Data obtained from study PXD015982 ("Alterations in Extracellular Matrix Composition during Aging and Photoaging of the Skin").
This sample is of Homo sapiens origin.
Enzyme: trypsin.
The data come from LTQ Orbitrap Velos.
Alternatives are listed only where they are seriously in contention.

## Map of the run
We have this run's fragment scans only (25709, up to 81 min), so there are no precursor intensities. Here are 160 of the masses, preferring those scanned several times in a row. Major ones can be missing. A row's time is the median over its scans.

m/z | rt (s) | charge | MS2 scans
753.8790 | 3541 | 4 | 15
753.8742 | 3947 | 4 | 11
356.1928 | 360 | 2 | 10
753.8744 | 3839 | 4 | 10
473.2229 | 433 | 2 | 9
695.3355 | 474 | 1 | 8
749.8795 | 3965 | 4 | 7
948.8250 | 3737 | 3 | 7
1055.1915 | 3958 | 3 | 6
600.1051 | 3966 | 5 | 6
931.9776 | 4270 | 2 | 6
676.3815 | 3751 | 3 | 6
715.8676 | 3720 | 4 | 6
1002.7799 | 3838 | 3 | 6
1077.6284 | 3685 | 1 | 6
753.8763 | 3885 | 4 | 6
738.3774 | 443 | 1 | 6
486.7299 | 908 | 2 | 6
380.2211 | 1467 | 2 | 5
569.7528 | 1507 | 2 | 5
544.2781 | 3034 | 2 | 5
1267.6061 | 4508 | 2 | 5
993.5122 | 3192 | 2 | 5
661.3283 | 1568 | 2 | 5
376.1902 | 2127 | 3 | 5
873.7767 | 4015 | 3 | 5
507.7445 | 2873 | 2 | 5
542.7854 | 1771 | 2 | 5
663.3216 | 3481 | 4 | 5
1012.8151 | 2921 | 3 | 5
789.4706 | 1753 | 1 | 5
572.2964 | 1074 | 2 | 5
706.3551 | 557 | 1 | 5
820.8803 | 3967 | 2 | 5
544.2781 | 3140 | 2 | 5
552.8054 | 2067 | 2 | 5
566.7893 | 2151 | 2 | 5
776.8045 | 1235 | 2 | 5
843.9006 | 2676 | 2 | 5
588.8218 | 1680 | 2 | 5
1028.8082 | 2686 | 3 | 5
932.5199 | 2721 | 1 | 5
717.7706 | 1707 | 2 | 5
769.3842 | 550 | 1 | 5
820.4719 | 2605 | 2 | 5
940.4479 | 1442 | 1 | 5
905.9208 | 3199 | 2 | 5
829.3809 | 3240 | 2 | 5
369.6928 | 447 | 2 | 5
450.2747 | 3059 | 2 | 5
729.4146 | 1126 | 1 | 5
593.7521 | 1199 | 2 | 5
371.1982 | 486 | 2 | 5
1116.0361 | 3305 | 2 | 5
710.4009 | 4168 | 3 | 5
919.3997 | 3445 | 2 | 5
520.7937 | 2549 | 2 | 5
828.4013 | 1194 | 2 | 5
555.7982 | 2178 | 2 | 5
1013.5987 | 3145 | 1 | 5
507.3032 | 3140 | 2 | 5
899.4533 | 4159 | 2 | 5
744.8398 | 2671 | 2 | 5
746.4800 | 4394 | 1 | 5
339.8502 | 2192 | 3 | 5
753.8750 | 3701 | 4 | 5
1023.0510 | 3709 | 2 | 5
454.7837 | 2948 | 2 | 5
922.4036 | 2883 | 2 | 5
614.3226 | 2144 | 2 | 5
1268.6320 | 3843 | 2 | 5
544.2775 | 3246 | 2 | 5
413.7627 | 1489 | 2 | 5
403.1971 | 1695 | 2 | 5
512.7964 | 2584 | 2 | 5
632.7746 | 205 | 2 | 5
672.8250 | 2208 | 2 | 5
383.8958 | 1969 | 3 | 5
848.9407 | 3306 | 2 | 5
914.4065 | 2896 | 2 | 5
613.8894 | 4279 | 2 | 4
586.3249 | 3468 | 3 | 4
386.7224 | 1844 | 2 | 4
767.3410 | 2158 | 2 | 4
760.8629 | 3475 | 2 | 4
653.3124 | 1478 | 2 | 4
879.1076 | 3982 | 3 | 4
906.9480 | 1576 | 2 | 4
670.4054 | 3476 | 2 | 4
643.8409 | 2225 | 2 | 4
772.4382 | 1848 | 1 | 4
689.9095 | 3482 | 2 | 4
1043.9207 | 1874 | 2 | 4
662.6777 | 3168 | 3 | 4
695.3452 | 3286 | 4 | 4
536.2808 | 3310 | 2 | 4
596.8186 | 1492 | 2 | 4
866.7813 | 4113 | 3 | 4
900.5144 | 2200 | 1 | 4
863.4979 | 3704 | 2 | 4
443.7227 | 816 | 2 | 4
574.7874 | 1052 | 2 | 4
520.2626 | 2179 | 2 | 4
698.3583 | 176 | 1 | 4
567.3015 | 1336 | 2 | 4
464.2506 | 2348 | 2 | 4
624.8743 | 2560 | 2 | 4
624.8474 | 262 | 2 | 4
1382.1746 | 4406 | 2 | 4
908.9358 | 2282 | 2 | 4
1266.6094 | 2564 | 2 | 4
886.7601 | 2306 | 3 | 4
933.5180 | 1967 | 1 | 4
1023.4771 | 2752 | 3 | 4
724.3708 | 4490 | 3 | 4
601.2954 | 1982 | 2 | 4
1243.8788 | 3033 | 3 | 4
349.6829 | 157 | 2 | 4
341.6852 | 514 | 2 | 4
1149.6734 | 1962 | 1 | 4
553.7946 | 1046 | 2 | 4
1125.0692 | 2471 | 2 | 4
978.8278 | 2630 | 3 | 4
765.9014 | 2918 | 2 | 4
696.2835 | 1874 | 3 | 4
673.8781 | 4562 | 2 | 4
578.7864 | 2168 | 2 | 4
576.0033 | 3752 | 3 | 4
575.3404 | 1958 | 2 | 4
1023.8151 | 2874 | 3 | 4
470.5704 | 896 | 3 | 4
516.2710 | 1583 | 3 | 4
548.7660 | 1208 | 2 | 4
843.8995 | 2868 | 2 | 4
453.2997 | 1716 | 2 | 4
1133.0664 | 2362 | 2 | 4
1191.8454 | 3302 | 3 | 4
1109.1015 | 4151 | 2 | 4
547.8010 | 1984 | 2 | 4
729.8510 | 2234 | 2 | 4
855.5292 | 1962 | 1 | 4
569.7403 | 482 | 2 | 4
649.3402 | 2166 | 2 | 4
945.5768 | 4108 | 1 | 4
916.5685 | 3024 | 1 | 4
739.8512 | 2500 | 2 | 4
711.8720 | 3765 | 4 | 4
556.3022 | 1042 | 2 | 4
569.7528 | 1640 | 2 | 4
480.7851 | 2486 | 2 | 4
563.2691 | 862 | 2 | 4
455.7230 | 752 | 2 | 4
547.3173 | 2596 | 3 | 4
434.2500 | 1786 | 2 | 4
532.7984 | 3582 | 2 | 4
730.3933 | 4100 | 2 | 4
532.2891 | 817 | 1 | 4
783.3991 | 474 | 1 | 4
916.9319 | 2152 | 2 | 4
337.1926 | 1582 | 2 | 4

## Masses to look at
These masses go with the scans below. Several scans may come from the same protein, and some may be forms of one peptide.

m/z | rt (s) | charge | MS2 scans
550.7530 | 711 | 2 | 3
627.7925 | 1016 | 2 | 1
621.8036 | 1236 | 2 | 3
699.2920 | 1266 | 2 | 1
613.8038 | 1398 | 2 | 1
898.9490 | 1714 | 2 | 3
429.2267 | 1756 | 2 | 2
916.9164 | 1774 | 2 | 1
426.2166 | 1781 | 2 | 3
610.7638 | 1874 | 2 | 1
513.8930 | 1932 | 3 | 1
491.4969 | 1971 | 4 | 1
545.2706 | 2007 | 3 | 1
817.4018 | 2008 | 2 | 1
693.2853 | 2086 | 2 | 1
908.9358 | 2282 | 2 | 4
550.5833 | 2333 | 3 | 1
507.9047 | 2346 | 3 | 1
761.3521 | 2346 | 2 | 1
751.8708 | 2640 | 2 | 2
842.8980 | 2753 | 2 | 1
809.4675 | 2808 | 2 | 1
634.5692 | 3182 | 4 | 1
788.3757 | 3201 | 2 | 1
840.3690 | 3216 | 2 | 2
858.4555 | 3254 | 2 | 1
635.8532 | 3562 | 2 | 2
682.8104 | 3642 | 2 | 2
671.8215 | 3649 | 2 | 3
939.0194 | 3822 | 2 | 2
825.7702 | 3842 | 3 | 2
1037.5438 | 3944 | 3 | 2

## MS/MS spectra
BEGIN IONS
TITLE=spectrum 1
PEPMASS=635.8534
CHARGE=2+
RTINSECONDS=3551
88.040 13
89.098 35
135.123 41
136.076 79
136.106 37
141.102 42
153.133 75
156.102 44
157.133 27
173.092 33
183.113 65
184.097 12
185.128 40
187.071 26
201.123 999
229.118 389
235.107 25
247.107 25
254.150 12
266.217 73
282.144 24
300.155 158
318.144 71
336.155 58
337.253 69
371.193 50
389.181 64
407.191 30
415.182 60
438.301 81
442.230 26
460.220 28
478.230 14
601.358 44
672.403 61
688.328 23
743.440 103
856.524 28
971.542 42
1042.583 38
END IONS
Peak assignments: 153.133: y1; 266.217: y2; 337.253: y3; 438.301: y4; 672.403: y6; 743.440: y7; 856.524: y8; 971.542: y9; 1042.583: y10; 229.118: b2; 300.155: b3; 415.182: b4; 135.123: y1-H2O; 136.106: y1-NH3; 282.144: b3-H2O; 88.040: a1; 201.123: a2; 157.133: int. LA-CO; 173.092: int. TA; 185.128: int. LA; 187.071: int. AD; 235.107: int. AY; 318.144: int. AYT-H2O; 336.155: int. AYT; 371.193: int. ADLA; 407.191: int. AAYT; 136.076: Y immonium
Peptide call: DLADLAAYTALK(+6) (near certain)
Protein: Laminin subunit alpha-5 (LAMA5, O15230)

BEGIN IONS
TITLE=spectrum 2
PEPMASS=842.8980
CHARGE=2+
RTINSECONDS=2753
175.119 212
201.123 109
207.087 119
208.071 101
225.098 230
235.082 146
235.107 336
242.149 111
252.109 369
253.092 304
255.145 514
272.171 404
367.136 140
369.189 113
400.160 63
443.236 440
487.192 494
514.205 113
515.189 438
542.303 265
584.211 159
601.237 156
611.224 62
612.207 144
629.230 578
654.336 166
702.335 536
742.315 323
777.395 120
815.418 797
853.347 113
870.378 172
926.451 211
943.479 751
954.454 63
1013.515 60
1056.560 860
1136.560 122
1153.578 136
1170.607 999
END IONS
Peak assignments: 175.119: y1; 272.171: y2; 443.236: y4; 542.303: y5; 702.335: y6; 815.418: y7; 943.479: y8; 1056.560: y9; 1170.607: y10; 654.336: y11++; 515.189: b4; 629.230: b5; 742.315: b6; 870.378: b7; 255.145: y2-NH3; 369.189: y3-NH3; 926.451: y8-NH3; 1153.578: y10-NH3; 611.224: b5-H2O; 612.207: b5-NH3; 853.347: b7-NH3; 235.107: a2; 487.192: a4; 601.237: a5; 225.098: int. DH-CO; 242.149: int. LQ; 252.109: int. HN; 253.092: int. DH; 367.136: int. DHN; 400.160: int. FDH; 514.205: int. FDHN
Peptide call: DFDHNLQLC(cam)VGNPR (near certain)
Protein: Chymase (CMA1, P23946)

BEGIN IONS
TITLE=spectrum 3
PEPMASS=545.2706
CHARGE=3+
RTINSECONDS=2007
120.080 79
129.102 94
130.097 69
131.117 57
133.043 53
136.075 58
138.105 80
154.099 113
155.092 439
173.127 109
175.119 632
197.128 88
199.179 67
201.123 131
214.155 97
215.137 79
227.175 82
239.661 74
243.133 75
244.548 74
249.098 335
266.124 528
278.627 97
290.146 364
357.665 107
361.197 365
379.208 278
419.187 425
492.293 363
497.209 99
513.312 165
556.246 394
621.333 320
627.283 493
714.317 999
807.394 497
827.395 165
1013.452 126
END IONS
Peak assignments: 175.119: y1; 290.146: y2; 419.187: y3; 556.246: y4; 278.627: y4++; 627.283: y5; 714.317: y6; 357.665: y6++; 827.395: y7; 266.124: b2; 379.208: b3; 492.293: b4; 621.333: b5; 807.394: b7; 249.098: b2-NH3; 361.197: b3-H2O; 173.127: int. IS-CO; 199.179: int. LL-CO; 201.123: int. IS; 215.137: int. LE-CO; 227.175: int. LL; 243.133: int. LE
Peptide call: HQLLEADISAHEDR (near certain)
Protein: Spectrin alpha chain, non-erythrocytic 1 (SPTAN1, Q13813)

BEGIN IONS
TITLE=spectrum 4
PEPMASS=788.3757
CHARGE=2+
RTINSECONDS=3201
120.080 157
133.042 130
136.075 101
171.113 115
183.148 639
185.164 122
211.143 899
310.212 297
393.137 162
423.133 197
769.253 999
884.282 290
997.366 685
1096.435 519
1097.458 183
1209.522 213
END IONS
Peak assignments: 769.253: y6; 884.282: y7; 997.366: y8; 1096.435: y9; 1209.522: y10; 171.113: b2; 183.148: int. PL-CO; 211.143: int. PL; 310.212: int. VPL; 133.042: C(cam) immonium
Peptide call: LGVPLVLDGC(cam)GC(cam)C(cam)R (very likely)
Protein: CCN family member 5 (CCN5, O76076)

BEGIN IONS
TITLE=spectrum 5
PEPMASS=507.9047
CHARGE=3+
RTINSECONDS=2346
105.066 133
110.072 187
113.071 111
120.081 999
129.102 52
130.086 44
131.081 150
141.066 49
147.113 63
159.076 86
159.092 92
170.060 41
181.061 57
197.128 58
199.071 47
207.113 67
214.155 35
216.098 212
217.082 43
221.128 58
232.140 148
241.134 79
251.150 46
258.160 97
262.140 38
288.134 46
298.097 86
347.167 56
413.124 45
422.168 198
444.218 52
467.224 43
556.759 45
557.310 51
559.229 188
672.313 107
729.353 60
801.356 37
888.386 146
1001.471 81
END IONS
Peak assignments: 147.113: y1; 262.140: y2; 422.168: y3; 559.229: y4; 672.313: y5; 801.356: y6; 888.386: y7; 1001.471: y8; 159.076: b2; 129.102: y1-H2O; 130.086: y1-NH3; 556.759: y9-NH3++; 141.066: b2-H2O; 288.134: b3-H2O; 131.081: a2; 199.071: int. SE-H2O; 216.098: int. SQ; 217.082: int. SE; 251.150: int. LH; 298.097: int. HC(cam); 413.124: int. HC(cam)D; 467.224: int. SELH; 110.072: H immonium; 120.081: F immonium
Peptide call: GTFSQLSELHC(cam)DK (near certain)
Protein: Hemoglobin subunit delta (HBD, P02042) (or a close relative)

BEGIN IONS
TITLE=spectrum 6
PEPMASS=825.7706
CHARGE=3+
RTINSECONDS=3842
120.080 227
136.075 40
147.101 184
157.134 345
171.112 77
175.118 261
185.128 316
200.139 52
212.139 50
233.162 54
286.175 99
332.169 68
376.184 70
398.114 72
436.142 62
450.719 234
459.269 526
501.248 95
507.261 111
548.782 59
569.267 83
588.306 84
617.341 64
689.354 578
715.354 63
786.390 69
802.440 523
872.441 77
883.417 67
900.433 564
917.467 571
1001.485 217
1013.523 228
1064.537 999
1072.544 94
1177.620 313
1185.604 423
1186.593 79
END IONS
Peak assignments: 175.118: y1; 459.269: y4; 588.306: y5; 689.354: y6; 802.440: y7; 917.467: y8; 1064.537: y9; 1177.620: y10; 185.128: b2; 286.175: b3; 617.341: b6; 1185.604: b12; 900.433: y8-NH3; 450.719: y8-NH3++; 872.441: y16-H2O++; 157.134: a2; 332.169: int. PPH; 376.184: int. IFD; 569.267: int. PASQAN; 120.080: F immonium
Peptide call: AITPPHPASQANIIFDITEGNLR (near certain)
Protein: Fibulin-1 (FBLN1, P23142)

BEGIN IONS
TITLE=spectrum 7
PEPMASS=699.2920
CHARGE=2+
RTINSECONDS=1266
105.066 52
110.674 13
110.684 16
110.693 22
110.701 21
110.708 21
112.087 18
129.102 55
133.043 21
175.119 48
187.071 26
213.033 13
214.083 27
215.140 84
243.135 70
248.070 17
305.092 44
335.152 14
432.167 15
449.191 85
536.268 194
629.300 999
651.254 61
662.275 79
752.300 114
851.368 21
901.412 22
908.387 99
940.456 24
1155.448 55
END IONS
Peak assignments: 175.119: y1; 335.152: y2; 449.191: y3; 651.254: y5; 752.300: y6; 851.368: y7; 908.387: y8; 1155.448: y10; 243.135: b2; 432.167: y3-NH3; 215.140: a2; 305.092: int. SC(cam)G; 112.087: R-NH3 immonium; 133.043: C(cam) immonium
Peptide call: LESC(cam)GVTSDNC(cam)R (near certain)
Protein: Ribonuclease inhibitor (RNH1, P13489)

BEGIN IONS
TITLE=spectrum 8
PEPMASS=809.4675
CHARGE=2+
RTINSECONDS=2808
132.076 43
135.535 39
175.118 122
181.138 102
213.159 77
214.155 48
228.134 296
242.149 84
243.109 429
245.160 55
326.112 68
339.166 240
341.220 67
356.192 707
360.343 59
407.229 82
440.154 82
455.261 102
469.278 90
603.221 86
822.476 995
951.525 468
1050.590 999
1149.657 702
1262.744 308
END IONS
Peak assignments: 175.118: y1; 1050.590: y7; 1149.657: y8; 1262.744: y9; 356.192: b4; 469.278: b5; 339.166: b4-NH3; 213.159: int. LV; 214.155: int. IQ-CO; 242.149: int. IQ; 341.220: int. VIQ
Peptide call: VNAALVIQKYWR(cit)R (toss-up); else VNAALVIQ(deam)KYWRR (long shot)
Positional isomers that this scan does not fully resolve.
Protein: Abnormal spindle-like microcephaly-associated protein (ASPM, Q8IZT6), if the peptide is right

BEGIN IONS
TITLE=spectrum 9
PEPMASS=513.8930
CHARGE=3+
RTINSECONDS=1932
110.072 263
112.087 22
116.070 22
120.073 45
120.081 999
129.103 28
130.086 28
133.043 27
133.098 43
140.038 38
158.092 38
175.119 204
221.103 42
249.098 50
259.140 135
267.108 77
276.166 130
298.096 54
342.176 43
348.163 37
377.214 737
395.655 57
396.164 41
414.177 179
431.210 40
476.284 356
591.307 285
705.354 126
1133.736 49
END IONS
Peak assignments: 175.119: y1; 276.166: y2; 377.214: y3; 476.284: y4; 591.307: y5; 705.354: y6; 414.177: b3; 158.092: y1-NH3; 259.140: y2-NH3; 396.164: b3-H2O; 249.098: int. EH-H2O; 267.108: int. EH; 298.096: int. HC(cam); 110.072: H immonium; 112.087: R-NH3 immonium; 120.081: F immonium; 133.043: C(cam) immonium
Peptide call: FEHC(cam)NFNDVTTR (near certain)
Protein: CD59 glycoprotein (CD59, P13987)

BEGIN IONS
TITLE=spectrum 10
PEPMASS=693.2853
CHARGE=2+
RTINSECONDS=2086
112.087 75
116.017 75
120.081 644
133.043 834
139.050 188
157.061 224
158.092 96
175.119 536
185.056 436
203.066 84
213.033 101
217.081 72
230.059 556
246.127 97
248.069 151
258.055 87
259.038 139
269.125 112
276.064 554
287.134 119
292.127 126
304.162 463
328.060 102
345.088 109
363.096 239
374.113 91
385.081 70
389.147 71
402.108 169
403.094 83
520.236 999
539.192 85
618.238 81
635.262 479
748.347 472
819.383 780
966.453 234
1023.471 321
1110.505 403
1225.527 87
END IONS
Peak assignments: 175.119: y1; 304.162: y2; 520.236: y4; 635.262: y5; 748.347: y6; 819.383: y7; 966.453: y8; 1023.471: y9; 1110.505: y10; 1225.527: y11; 276.064: b2; 363.096: b3; 158.092: y1-NH3; 287.134: y2-NH3; 618.238: y5-NH3; 258.055: b2-H2O; 345.088: b3-H2O; 402.108: b4-H2O; 133.043: a1; 248.069: a2; 185.056: int. DS-H2O; 203.066: int. DS; 217.081: int. SE; 292.127: int. SGF; 112.087: R-NH3 immonium; 120.081: F immonium
Peptide call: C(cam)DSGFALDSEER (near certain)
Protein: Fibrillin-1 (FBN1, P35555)

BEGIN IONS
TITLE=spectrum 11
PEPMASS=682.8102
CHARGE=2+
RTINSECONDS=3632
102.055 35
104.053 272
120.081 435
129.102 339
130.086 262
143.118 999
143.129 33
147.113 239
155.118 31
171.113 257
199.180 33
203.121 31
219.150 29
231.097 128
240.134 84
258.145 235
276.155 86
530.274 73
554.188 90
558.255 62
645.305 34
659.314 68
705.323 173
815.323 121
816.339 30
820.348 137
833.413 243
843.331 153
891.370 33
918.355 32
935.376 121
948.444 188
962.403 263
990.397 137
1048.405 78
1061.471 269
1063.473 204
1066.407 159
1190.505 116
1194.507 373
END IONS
Peak assignments: nothing assigned
Peptide call: unidentified

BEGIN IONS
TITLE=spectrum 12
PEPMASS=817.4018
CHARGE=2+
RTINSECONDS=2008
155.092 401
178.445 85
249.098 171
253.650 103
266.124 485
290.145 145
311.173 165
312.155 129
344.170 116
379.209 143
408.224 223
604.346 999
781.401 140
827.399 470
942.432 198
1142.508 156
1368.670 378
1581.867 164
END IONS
Same neutral mass as scan 3, at another charge and at about the same time. Shared peaks include that scan's b2, b3, y2 and y7.
Peak assignments: 290.145: y2; 827.399: y7; 942.432: y8; 1142.508: y10; 1368.670: y12; 266.124: b2; 379.209: b3; 249.098: b2-NH3
Peptide call: HQLLEADISAHEDR (very likely)
Protein: Spectrin alpha chain, non-erythrocytic 1 (SPTAN1, Q13813)

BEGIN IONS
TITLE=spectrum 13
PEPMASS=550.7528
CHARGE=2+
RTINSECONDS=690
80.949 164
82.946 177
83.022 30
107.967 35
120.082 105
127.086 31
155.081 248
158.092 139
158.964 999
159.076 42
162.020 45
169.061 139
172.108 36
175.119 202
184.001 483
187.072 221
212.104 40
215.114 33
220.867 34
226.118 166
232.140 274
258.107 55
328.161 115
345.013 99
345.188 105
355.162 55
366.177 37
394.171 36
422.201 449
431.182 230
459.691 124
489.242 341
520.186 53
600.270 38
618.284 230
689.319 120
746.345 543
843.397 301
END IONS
Peak assignments: 175.119: y1; 232.140: y2; 345.188: y3; 489.242: y5; 618.284: y6; 689.319: y7; 746.345: y8; 843.397: y9; 422.201: y9++; 187.072: b2; 258.107: b3; 355.162: b4; 158.092: y1-NH3; 215.114: y2-NH3; 328.161: y3-NH3; 600.270: y6-H2O; 169.061: b2-H2O; 394.171: b5-H2O; 159.076: a2; 127.086: int. PG-CO; 155.081: int. PG; 226.118: int. GAP
Peptide call: EGAPGAEGSP(ox)GR (very likely)
Protein: Collagen alpha-1(I) chain (COL1A1, P02452)

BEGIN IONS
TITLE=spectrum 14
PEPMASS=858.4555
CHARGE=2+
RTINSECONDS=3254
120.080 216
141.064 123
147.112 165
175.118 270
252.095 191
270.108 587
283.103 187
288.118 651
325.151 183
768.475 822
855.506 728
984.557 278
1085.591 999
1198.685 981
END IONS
Peak assignments: 175.118: y1; 768.475: y7; 855.506: y8; 984.557: y9; 1085.591: y10; 1198.685: y11; 288.118: b3; 270.108: b3-H2O
Peptide call: EASMVITESPAALQLR (very likely)
Protein: Stomatin (STOM, P27105)

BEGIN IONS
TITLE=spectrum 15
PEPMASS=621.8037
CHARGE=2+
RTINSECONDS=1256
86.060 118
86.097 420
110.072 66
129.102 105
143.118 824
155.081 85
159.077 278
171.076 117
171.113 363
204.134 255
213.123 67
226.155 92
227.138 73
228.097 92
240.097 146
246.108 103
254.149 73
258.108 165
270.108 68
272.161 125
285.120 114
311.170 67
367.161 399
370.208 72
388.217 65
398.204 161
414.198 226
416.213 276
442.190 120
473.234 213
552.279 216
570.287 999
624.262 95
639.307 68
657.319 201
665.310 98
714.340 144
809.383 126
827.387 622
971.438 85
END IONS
Peak assignments: 204.134: y2; 473.234: y5; 570.287: y6; 657.319: y7; 714.340: y8; 414.198: y9++; 971.438: y11; 171.113: b2; 272.161: b3; 416.213: b5; 827.387: b10; 129.102: y1-H2O; 552.279: y6-H2O; 639.307: y7-H2O; 254.149: b3-H2O; 311.170: b4-H2O; 398.204: b5-H2O; 809.383: b10-H2O; 143.118: a2; 388.217: a5; 155.081: int. PG; 159.077: int. TG; 171.076: int. P(ox)G; 228.097: int. TGS-H2O; 240.097: int. GSP(ox)-H2O; 246.108: int. TGS; 258.108: int. GSP(ox); 270.108: int. GPD; 367.161: int. PGPD; 86.097: L/I immonium
Peptide call: GLTGSP(ox)GSPGPDGK (likely)
Protein: Collagen alpha-1(I) chain (COL1A1, P02452), if the peptide is right

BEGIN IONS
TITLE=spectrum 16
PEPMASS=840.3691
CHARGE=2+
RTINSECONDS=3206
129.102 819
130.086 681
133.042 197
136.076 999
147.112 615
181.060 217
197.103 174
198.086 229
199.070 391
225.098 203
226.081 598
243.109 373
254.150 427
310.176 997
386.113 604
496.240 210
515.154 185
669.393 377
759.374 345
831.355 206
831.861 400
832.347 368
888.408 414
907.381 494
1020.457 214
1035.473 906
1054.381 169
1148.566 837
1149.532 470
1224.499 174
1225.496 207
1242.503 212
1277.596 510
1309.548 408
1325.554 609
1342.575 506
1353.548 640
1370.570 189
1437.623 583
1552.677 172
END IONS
Peak assignments: 147.112: y1; 310.176: y2; 759.374: y6; 888.408: y7; 1035.473: y8; 1148.566: y9; 1277.596: y10; 1437.623: y11; 243.109: b2; 1370.570: b11; 129.102: y1-H2O; 130.086: y1-NH3; 225.098: b2-H2O; 226.081: b2-NH3; 386.113: b3-NH3; 515.154: b4-NH3; 1353.548: b11-NH3; 1342.575: a11; 831.355: parent-H2O++; 831.861: parent-NH3++; 133.042: C(cam) immonium; 136.076: Y immonium
Peptide call: QNC(cam)ELFEQLGEYK + a sodium ion in place of a proton (+21.982 Da) (site open) (very likely)
Protein: Albumin (ALB, P02768)

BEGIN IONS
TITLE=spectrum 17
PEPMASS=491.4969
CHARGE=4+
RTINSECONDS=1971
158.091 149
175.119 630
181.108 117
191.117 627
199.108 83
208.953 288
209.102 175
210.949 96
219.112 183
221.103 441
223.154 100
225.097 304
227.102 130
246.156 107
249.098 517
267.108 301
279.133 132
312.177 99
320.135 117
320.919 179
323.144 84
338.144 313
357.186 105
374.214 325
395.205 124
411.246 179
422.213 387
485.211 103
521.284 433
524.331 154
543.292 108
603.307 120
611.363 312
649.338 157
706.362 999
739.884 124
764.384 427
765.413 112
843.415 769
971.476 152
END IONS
Peak assignments: 175.119: y1; 246.156: y2; 374.214: y3; 521.284: y4; 649.338: y5; 706.362: y6; 843.415: y7; 422.213: y7++; 971.476: y8; 739.884: y13++; 219.112: b2; 485.211: b4; 158.091: y1-NH3; 357.186: y3-NH3; 191.117: a2; 181.108: int. HA-CO; 209.102: int. HA; 225.097: int. SH; 249.098: int. EH-H2O; 267.108: int. EH; 320.135: int. EHA-H2O; 323.144: int. QHG; 338.144: int. EHA; 395.205: int. HAVS
Peptide call: AFEHAVSHLQHGQFQAR (near certain)
Protein: Perilipin-4 (PLIN4, Q96Q06)

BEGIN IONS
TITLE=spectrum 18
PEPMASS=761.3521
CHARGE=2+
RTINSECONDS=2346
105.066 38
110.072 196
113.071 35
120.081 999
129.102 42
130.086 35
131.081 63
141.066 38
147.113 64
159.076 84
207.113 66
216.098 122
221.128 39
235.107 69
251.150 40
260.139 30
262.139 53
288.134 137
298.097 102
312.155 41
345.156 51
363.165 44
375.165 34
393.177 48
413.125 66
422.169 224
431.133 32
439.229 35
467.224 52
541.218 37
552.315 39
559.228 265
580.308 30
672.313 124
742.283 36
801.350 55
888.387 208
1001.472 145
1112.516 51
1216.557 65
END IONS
Same neutral mass as scan 5, at another charge and at about the same time. Shared peaks include scan 5's y1, y2, y3, y4, y5, y6, y7 and y8.
Peak assignments: 147.113: y1; 262.139: y2; 422.169: y3; 559.228: y4; 672.313: y5; 801.350: y6; 888.387: y7; 1001.472: y8; 1216.557: y10; 159.076: b2; 393.177: b4; 129.102: y1-H2O; 130.086: y1-NH3; 541.218: y4-H2O; 141.066: b2-H2O; 288.134: b3-H2O; 375.165: b4-H2O; 131.081: a2; 207.113: int. FS-CO; 216.098: int. SQ; 235.107: int. FS; 251.150: int. LH; 298.097: int. HC(cam); 345.156: int. FSQ-H2O; 363.165: int. FSQ; 413.125: int. HC(cam)D; 467.224: int. SELH; 110.072: H immonium; 120.081: F immonium
Peptide call: GTFSQLSELHC(cam)DK (near certain)
Protein: Hemoglobin subunit delta (HBD, P02042) (or a close relative)

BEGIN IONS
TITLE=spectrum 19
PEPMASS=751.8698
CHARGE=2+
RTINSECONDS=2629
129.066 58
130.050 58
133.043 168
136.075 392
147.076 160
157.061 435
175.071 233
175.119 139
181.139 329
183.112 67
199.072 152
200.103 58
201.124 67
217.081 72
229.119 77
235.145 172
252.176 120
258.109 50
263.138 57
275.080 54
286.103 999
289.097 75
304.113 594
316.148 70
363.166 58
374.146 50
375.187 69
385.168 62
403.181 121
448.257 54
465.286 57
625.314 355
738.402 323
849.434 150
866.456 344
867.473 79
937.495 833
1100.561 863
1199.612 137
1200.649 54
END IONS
Peak assignments: 181.139: y1; 252.176: y2; 465.286: y4; 625.314: y5; 738.402: y6; 866.456: y7; 937.495: y8; 1100.561: y9; 175.071: b2; 304.113: b3; 403.181: b4; 448.257: y4-NH3; 849.434: y7-NH3; 157.061: b2-H2O; 286.103: b3-H2O; 385.168: b4-H2O; 147.076: a2; 375.187: a4; 199.072: int. SE-H2O; 200.103: int. AQ; 201.124: int. EV-CO; 217.081: int. SE; 229.119: int. EV; 235.145: int. VY-CO; 263.138: int. VY; 275.080: int. C(cam)N; 316.148: int. SEV; 363.166: int. YAQ; 374.146: int. C(cam)NV; 133.043: C(cam) immonium; 136.075: Y immonium
Peptide call: SSEVYAQLC(cam)NVAR(+6) (near certain)
Protein: Latent-transforming growth factor beta-binding protein 2 (LTBP2, Q14767)

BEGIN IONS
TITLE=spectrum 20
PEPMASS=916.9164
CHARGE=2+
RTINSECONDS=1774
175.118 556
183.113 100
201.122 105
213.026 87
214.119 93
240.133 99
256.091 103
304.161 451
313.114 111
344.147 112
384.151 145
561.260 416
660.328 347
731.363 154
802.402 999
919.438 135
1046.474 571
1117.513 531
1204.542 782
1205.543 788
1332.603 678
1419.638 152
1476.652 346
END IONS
Peak assignments: 175.118: y1; 304.161: y2; 561.260: y4; 660.328: y5; 731.363: y6; 802.402: y7; 1046.474: y9; 1117.513: y10; 1204.542: y11; 1332.603: y13; 1419.638: y14; 1476.652: y15; 201.122: a2; 1205.543: y11 M+1
Peptide call: LDQGSGASAEDAAVQEER (near certain)
Protein: Perilipin-4 (PLIN4, Q96Q06)

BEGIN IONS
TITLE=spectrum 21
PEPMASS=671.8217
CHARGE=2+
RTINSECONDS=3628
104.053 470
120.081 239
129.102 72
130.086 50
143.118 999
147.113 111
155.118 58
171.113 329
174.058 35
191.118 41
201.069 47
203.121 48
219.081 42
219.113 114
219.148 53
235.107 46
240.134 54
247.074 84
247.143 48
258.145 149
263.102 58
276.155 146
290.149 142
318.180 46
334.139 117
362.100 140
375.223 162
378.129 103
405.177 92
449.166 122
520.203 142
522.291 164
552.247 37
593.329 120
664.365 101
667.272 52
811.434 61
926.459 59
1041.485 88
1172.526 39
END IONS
Peak assignments: 147.113: y1; 276.155: y2; 375.223: y3; 522.291: y4; 593.329: y5; 664.365: y6; 811.434: y7; 926.459: y8; 1041.485: y9; 1172.526: y10; 171.113: b2; 129.102: y1-H2O; 130.086: y1-NH3; 258.145: y2-H2O; 143.118: a2; 191.118: int. FA-CO; 219.081: int. MD-CO; 219.113: int. FA; 219.148: int. FV-CO; 235.107: int. DF-CO; 247.074: int. MD; 247.143: int. FV; 263.102: int. DF; 290.149: int. FAA; 318.180: int. AFV; 334.139: int. DFA; 362.100: int. MDD; 378.129: int. DDF; 405.177: int. DFAA; 449.166: int. DDFA; 104.053: M immonium; 120.081: F immonium
Peptide call: AVMDDFAAFVEK (near certain)
Protein: Albumin (ALB, P02768)

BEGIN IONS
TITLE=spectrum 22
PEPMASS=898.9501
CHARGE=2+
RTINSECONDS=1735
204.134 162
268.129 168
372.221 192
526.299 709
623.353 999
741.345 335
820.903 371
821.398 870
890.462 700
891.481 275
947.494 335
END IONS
Peak assignments: 204.134: y2; 372.221: y4; 526.299: y6; 623.353: y7; 890.462: y10; 947.494: y11; 820.903: y19++; 268.129: int. GPP(ox)
Peptide call: VGPP(ox)GPSGNAGPP(ox)GPPGPAGK (long shot)
Protein: Collagen alpha-1(I) chain (COL1A1, P02452), if the peptide is right

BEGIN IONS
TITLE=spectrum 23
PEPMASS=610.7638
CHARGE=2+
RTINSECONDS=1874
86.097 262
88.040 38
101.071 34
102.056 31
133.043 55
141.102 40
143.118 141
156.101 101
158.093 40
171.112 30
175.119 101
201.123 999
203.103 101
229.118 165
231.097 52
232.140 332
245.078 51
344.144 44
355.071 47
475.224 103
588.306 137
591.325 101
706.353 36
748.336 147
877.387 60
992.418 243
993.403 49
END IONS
Peak assignments: 175.119: y1; 232.140: y2; 475.224: y4; 588.306: y5; 748.336: y6; 877.387: y7; 992.418: y8; 229.118: b2; 344.144: b3; 158.093: y1-NH3; 88.040: a1; 201.123: a2; 245.078: int. DE; 86.097: L/I immonium; 101.071: Q immonium; 102.056: E immonium; 133.043: C(cam) immonium
Peptide call: DIDEC(cam)LQN(deam)GR (near certain)
Protein: Fibrillin-1 (FBN1, P35555)

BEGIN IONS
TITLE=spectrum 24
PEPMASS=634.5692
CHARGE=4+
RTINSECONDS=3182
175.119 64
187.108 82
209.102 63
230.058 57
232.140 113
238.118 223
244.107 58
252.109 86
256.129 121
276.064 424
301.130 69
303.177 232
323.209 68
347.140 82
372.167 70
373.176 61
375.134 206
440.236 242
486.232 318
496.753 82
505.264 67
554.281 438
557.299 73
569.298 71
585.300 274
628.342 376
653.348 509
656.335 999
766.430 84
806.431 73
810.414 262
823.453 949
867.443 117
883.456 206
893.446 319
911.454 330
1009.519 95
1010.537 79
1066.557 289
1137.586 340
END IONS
Peak assignments: 175.119: y1; 232.140: y2; 303.177: y3; 440.236: y4; 554.281: y5; 653.348: y6; 766.430: y7; 823.453: y8; 1009.519: y9; 505.264: y9++; 1066.557: y10; 1137.586: y11; 569.298: y11++; 486.232: b4; 585.300: b5; 656.335: b6; 810.414: b8; 911.454: b9; 806.431: y8-NH3; 496.753: y9-NH3++; 893.446: b9-H2O; 187.108: a2; 557.299: a5; 628.342: a6; 883.456: a9; 209.102: int. HA; 238.118: int. PGT-H2O; 244.107: int. GW; 252.109: int. NH; 256.129: int. PGT; 276.064: int. C(cam)D; 301.130: int. GWG; 372.167: int. AGWG; 375.134: int. C(cam)DV
Peptide call: VDRDVAPGTLC(cam)DVAGWGIVNHAGR (near certain)
Protein: Complement factor D (CFD, P00746)

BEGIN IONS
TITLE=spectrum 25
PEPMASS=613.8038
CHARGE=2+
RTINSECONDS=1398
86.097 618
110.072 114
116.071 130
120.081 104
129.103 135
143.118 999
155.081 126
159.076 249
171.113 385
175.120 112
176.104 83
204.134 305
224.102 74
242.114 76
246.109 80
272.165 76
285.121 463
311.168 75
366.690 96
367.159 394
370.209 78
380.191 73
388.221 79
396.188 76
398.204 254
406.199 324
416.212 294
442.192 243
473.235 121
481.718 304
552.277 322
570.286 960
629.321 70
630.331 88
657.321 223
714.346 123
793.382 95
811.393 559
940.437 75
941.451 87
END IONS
Peak assignments: 204.134: y2; 473.235: y5; 714.346: y8; 406.199: y9++; 171.113: b2; 272.165: b3; 416.212: b5; 570.286: b7; 657.321: b8; 811.393: b10; 129.103: y1-H2O; 311.168: b4-H2O; 398.204: b5-H2O; 552.277: b7-H2O; 793.382: b10-H2O; 143.118: a2; 388.221: a5; 629.321: a8; 155.081: int. PG; 159.076: int. TG; 224.102: int. GSP-H2O; 242.114: int. GSP; 246.109: int. TGS; 367.159: int. PGPD; 396.188: int. PGSPG; 86.097: L/I immonium
Peptide call: GLTGSPGSPGPDGK (near certain)
Protein: Collagen alpha-1(I) chain (COL1A1, P02452)

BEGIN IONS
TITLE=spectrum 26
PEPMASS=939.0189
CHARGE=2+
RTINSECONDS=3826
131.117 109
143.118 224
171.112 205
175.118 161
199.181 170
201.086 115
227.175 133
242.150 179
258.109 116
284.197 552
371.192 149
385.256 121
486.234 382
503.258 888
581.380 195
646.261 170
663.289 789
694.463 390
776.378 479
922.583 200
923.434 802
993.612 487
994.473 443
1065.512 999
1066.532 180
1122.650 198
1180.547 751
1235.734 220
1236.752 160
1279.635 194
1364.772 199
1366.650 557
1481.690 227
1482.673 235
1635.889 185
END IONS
Peak assignments: 175.118: y1; 385.256: y3; 581.380: y5; 694.463: y6; 922.583: y8; 993.612: y9; 1122.650: y10; 1235.734: y11; 1364.772: y12; 1635.889: y15; 242.150: b2; 371.192: b3; 1279.635: b12-NH3
Peptide call: LQEAAELEAVELPVPIR (near certain)
Protein: Band 3 anion transport protein (SLC4A1, P02730)

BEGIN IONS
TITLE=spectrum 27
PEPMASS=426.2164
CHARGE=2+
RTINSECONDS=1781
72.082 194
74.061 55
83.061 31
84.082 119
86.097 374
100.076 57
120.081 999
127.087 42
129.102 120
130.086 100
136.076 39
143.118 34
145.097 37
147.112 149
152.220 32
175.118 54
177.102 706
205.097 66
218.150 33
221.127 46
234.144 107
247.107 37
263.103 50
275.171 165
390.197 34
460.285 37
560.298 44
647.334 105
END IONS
Peak assignments: 147.112: y1; 218.150: y2; 275.171: y3; 390.197: y4; 560.298: y6; 647.334: y7; 205.097: b2; 129.102: y1-H2O; 130.086: y1-NH3; 177.102: a2; 84.082: K-NH3 immonium; 86.097: L/I immonium; 120.081: F immonium
Peptide call: GFSGLDGAK (near certain)
Protein: Collagen alpha-1(I) chain (COL1A1, P02452)

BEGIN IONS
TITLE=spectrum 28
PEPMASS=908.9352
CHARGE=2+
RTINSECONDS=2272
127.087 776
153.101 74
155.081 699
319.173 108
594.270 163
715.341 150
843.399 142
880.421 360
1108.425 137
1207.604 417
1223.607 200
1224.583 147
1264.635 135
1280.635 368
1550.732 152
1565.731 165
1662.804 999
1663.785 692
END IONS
Peak assignments: 319.173: y3; 715.341: y7; 843.399: y9; 1223.607: y13; 1280.635: y14; 1565.731: y17; 1662.804: y18; 880.421: y19++; 155.081: b2; 594.270: b7; 127.087: a2
Peptide call: GPPGPMGPP(ox)GLAGPP(ox)GESGR (long shot)
Protein: Collagen alpha-1(I) chain (COL1A1, P02452), if the peptide is right

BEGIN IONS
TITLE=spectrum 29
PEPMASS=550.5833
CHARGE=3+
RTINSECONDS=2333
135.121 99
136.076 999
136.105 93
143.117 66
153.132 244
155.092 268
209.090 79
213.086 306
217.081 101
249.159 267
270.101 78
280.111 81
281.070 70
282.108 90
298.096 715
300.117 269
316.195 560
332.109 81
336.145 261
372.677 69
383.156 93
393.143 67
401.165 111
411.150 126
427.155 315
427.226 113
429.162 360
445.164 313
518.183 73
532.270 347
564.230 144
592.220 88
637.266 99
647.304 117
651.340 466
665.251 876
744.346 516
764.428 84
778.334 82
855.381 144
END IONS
Peak assignments: 153.132: y1; 316.195: y2; 532.270: y4; 647.304: y5; 744.346: y6; 372.677: y6++; 298.096: b2; 445.164: b3; 665.251: b5; 778.334: b6; 135.121: y1-H2O; 136.105: y1-NH3; 427.226: y3-H2O; 855.381: y7-NH3; 427.155: b3-H2O; 270.101: a2; 213.086: int. PD; 217.081: int. SE; 282.108: int. PDS-H2O; 300.117: int. PDS; 332.109: int. DSE; 429.162: int. PDSE; 592.220: int. PDSEY; 136.076: Y immonium
Peptide call: HC(cam)FYGLQPDSEYK(+6) (near certain)
Protein: Collagen alpha-1(XIV) chain (COL14A1, Q05707)

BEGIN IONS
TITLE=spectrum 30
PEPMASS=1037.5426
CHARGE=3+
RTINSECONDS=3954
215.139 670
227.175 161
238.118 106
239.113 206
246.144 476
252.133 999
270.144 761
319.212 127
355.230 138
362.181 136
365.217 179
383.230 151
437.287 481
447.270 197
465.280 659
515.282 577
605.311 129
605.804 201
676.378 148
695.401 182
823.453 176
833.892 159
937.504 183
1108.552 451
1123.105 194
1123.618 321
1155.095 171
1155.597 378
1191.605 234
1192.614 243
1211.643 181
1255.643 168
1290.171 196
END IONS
Peak assignments: nothing assigned
Peptide call: unassigned

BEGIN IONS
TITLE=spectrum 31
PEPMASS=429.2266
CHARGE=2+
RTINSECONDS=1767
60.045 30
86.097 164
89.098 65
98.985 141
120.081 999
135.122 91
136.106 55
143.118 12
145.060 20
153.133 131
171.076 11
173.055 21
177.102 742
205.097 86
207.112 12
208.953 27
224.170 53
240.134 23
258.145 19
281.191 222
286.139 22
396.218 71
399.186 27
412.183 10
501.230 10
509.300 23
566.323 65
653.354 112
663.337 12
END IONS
Relative to scan 27, this peptide measures about 6.02 Da heavier. Recurring here: scan 27's b2. Moved by the same mass: that scan's y1 to 153.133, y2 to 224.170, y3 to 281.191, y4 to 396.218, y6 to 566.323.
Peak assignments: 153.133: y1; 224.170: y2; 281.191: y3; 396.218: y4; 509.300: y5; 566.323: y6; 653.354: y7; 205.097: b2; 135.122: y1-H2O; 136.106: y1-NH3; 177.102: a2; 145.060: int. SG; 173.055: int. DG; 240.134: int. SGL-H2O; 258.145: int. SGL; 286.139: int. GLD; 60.045: S immonium; 86.097: L/I immonium; 120.081: F immonium
Peptide call: GFSGLDGAK(+6) (near certain)
Protein: Collagen alpha-1(I) chain (COL1A1, P02452)

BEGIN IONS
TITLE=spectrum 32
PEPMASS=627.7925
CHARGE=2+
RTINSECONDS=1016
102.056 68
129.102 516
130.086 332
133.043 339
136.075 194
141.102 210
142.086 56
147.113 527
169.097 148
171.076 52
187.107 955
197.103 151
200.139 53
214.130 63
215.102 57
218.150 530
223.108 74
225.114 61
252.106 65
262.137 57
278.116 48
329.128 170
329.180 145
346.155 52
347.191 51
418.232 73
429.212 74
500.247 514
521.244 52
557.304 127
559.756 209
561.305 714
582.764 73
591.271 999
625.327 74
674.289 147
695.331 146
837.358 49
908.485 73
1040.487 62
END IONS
Peak assignments: 147.113: y1; 218.150: y2; 347.191: y3; 418.232: y4; 695.331: y6; 1040.487: y8; 215.102: b2; 674.289: b5; 837.358: b6; 129.102: y1-H2O; 130.086: y1-NH3; 200.139: y2-H2O; 329.180: y3-H2O; 187.107: a2; 102.056: E immonium; 133.043: C(cam) immonium; 136.075: Y immonium
Peptide call: DVC(cam)K(cam)NYAEAK (very likely)
Protein: Albumin (ALB, P02768)

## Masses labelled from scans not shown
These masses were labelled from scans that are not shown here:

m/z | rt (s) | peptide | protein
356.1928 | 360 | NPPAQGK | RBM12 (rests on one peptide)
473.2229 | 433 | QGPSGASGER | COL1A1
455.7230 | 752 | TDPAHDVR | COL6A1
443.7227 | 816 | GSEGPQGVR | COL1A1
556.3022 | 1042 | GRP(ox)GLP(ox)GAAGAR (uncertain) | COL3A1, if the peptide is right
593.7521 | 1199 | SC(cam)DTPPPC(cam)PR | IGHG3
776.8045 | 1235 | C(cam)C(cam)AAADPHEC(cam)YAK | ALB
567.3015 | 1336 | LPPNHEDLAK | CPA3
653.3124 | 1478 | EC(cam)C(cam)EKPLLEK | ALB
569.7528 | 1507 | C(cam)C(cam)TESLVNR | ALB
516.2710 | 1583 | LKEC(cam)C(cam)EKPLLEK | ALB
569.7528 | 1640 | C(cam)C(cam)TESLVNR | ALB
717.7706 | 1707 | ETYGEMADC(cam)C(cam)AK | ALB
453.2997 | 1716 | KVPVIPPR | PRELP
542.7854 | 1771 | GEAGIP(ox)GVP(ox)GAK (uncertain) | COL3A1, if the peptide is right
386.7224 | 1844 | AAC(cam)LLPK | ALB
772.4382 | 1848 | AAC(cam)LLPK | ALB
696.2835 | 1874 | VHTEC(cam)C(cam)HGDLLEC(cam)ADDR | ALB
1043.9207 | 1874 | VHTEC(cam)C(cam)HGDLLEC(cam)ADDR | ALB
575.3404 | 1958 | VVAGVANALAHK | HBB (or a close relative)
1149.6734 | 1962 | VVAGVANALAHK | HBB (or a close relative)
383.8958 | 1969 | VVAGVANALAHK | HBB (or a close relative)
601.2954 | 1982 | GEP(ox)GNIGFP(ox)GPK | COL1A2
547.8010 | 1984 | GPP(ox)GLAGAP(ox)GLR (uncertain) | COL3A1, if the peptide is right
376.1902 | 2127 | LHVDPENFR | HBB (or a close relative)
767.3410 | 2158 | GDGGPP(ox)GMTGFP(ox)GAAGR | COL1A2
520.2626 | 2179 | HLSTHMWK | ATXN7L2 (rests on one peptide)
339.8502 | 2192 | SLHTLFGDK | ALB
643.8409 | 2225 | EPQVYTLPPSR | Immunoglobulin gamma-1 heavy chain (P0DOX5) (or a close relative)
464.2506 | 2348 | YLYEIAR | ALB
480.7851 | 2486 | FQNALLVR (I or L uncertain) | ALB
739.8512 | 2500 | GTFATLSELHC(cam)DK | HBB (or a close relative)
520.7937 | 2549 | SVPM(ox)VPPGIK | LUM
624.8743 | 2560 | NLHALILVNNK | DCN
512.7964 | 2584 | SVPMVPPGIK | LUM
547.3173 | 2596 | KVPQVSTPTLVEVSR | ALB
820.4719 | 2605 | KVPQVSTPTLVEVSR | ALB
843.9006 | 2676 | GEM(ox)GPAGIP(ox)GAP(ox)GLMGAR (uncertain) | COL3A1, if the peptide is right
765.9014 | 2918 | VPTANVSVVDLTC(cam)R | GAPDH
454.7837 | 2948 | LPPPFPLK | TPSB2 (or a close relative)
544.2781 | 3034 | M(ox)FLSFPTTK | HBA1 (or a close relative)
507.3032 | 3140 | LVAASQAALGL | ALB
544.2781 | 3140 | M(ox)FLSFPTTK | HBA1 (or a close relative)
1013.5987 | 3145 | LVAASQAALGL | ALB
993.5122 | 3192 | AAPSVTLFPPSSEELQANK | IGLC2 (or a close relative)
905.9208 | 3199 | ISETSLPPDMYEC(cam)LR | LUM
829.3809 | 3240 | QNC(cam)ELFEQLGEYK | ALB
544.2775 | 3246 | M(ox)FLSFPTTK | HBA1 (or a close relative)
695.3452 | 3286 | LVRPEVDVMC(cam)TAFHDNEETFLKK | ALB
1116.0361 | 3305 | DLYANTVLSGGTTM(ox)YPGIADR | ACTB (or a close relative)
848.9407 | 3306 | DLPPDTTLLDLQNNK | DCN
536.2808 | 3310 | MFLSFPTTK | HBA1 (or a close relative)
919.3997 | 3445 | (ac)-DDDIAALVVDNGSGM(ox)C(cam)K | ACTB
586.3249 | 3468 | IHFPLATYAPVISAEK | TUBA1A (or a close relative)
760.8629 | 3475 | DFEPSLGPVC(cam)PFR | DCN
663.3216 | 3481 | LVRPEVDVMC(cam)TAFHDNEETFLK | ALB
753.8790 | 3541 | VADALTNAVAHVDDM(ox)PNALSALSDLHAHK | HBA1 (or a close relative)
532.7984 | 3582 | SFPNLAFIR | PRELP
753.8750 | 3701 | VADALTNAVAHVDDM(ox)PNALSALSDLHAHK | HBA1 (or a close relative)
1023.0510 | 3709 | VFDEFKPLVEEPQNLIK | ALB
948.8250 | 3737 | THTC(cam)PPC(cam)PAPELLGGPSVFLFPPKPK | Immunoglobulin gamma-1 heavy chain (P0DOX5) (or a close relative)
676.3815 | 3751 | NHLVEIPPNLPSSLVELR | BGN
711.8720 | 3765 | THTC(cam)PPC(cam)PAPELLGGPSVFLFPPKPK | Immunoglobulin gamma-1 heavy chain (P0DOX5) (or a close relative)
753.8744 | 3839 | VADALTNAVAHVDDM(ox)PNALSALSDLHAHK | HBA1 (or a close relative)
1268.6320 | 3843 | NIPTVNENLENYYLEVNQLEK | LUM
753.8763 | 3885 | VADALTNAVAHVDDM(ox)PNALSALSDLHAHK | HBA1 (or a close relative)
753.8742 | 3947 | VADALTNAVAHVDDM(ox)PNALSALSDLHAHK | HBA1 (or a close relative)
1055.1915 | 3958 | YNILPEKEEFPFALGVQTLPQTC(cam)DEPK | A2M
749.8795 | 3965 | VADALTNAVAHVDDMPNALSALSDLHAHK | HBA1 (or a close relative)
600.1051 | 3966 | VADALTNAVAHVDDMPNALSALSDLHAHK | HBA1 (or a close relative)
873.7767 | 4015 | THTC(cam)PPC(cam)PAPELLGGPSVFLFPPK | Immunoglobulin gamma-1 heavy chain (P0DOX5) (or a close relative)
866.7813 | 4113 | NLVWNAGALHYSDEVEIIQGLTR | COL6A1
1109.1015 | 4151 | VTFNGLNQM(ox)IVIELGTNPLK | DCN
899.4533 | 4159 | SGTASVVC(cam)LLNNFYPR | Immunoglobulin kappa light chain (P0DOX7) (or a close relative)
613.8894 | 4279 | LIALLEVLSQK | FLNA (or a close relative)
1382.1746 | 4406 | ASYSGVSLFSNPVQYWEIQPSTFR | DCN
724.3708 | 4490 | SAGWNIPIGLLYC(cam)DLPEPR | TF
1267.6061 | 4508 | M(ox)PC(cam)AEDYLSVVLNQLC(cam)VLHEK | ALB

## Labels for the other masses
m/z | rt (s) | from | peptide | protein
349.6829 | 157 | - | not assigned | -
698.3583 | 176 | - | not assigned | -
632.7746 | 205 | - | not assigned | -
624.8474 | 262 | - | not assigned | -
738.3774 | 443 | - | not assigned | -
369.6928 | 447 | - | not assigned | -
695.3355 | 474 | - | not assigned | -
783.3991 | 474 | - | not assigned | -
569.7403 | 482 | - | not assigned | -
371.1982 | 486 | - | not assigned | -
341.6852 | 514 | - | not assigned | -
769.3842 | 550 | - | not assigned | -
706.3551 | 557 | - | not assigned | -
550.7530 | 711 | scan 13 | EGAPGAEGSP(ox)GR | COL1A1
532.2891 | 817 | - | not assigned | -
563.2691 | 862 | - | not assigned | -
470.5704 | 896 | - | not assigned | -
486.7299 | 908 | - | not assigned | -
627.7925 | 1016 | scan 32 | DVC(cam)K(cam)NYAEAK | ALB
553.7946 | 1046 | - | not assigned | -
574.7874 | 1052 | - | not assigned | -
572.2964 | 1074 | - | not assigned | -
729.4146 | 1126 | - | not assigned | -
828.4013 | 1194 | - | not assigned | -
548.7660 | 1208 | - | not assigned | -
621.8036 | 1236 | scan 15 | GLTGSP(ox)GSPGPDGK (uncertain) | COL1A1, if the peptide is right
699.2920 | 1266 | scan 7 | LESC(cam)GVTSDNC(cam)R | RNH1
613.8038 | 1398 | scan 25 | GLTGSPGSPGPDGK | COL1A1
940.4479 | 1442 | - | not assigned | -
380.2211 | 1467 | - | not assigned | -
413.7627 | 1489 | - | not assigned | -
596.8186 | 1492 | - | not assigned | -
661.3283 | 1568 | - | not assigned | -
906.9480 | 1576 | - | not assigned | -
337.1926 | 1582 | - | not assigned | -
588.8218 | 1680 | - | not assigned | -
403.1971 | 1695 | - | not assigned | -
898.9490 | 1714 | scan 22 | VGPP(ox)GPSGNAGPP(ox)GPPGPAGK (only a guess) | COL1A1, if the peptide is right
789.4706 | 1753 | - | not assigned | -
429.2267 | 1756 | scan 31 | GFSGLDGAK(+6) | COL1A1
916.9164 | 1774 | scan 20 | LDQGSGASAEDAAVQEER | PLIN4
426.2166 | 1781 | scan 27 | GFSGLDGAK | COL1A1
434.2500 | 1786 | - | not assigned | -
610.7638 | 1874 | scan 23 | DIDEC(cam)LQN(deam)GR | FBN1
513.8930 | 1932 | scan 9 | FEHC(cam)NFNDVTTR | CD59
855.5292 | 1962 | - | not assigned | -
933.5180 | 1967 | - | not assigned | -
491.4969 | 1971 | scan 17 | AFEHAVSHLQHGQFQAR | PLIN4
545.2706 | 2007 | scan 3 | HQLLEADISAHEDR | SPTAN1
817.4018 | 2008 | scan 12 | HQLLEADISAHEDR | SPTAN1
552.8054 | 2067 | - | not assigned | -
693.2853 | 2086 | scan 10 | C(cam)DSGFALDSEER | FBN1
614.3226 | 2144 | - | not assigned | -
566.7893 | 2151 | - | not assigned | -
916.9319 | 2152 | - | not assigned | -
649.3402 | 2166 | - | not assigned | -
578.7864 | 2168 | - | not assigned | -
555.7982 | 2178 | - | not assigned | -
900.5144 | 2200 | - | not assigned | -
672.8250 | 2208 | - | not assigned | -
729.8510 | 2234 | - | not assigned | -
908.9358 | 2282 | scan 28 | GPPGPMGPP(ox)GLAGPP(ox)GESGR (only a guess) | COL1A1, if the peptide is right
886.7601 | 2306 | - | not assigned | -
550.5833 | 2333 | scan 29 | HC(cam)FYGLQPDSEYK(+6) | COL14A1
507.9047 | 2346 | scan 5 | GTFSQLSELHC(cam)DK | HBD (or a close relative)
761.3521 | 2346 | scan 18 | GTFSQLSELHC(cam)DK | HBD (or a close relative)
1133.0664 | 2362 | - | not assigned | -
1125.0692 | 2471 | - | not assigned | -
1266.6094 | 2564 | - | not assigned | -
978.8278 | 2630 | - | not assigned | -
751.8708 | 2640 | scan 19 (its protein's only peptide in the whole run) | SSEVYAQLC(cam)NVAR(+6) | LTBP2 (rests on one peptide)
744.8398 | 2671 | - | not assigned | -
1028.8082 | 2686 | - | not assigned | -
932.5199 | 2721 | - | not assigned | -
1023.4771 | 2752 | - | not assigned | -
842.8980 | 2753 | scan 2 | DFDHNLQLC(cam)VGNPR | CMA1
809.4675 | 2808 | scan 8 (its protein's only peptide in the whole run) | VNAALVIQKYWR(cit)R (uncertain) | ASPM, if the peptide is right (rests on one peptide)
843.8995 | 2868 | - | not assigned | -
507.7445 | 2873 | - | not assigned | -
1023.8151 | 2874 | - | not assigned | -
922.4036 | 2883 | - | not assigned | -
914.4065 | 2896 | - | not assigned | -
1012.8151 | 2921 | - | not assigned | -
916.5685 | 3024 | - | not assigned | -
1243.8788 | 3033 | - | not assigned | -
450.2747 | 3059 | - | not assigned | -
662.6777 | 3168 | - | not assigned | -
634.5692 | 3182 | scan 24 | VDRDVAPGTLC(cam)DVAGWGIVNHAGR | CFD
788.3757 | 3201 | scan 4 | LGVPLVLDGC(cam)GC(cam)C(cam)R | CCN5
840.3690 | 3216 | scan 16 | QNC(cam)ELFEQLGEYK, carrying a sodium ion in place of a proton (+21.982 Da) at an undetermined site | ALB
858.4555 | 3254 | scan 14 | EASMVITESPAALQLR | STOM
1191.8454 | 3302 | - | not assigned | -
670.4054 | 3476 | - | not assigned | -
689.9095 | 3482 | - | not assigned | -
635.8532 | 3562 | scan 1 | DLADLAAYTALK(+6) | LAMA5
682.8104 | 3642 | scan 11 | not assigned | -
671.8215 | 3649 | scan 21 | AVMDDFAAFVEK | ALB
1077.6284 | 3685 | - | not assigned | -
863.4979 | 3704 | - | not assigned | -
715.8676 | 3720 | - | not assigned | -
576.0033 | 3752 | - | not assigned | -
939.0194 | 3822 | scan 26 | LQEAAELEAVELPVPIR | SLC4A1
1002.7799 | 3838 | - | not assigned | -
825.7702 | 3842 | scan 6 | AITPPHPASQANIIFDITEGNLR | FBLN1
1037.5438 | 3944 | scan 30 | not assigned | -
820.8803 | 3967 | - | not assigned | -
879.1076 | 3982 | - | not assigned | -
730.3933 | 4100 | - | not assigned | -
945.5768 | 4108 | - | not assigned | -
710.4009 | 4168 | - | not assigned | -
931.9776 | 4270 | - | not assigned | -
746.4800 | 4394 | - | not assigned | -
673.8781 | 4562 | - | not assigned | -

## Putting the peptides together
- Scans 10 and 23: 2 peptides of Fibrillin-1 (FBN1, P35555). These scans cover residues 530-539 and 1055-1066 of its 2871 residues.
- Scans 13, 25, 27 and 31: 3 peptides of Collagen alpha-1(I) chain (COL1A1, P02452). These scans cover residues 269-277, 539-552 and 1015-1026 of its 1464 residues. Scans 15, 22 and 28 may belong here too.
- Scans 16, 21 and 32: 3 peptides of Albumin (ALB, P02768). These scans cover residues 338-347, 414-426 and 570-581 of its 609 residues.
- Scans 17 and 20: 2 peptides of Perilipin-4 (PLIN4, Q96Q06). These scans cover residues 1206-1222 and 1248-1265 of its 1371 residues.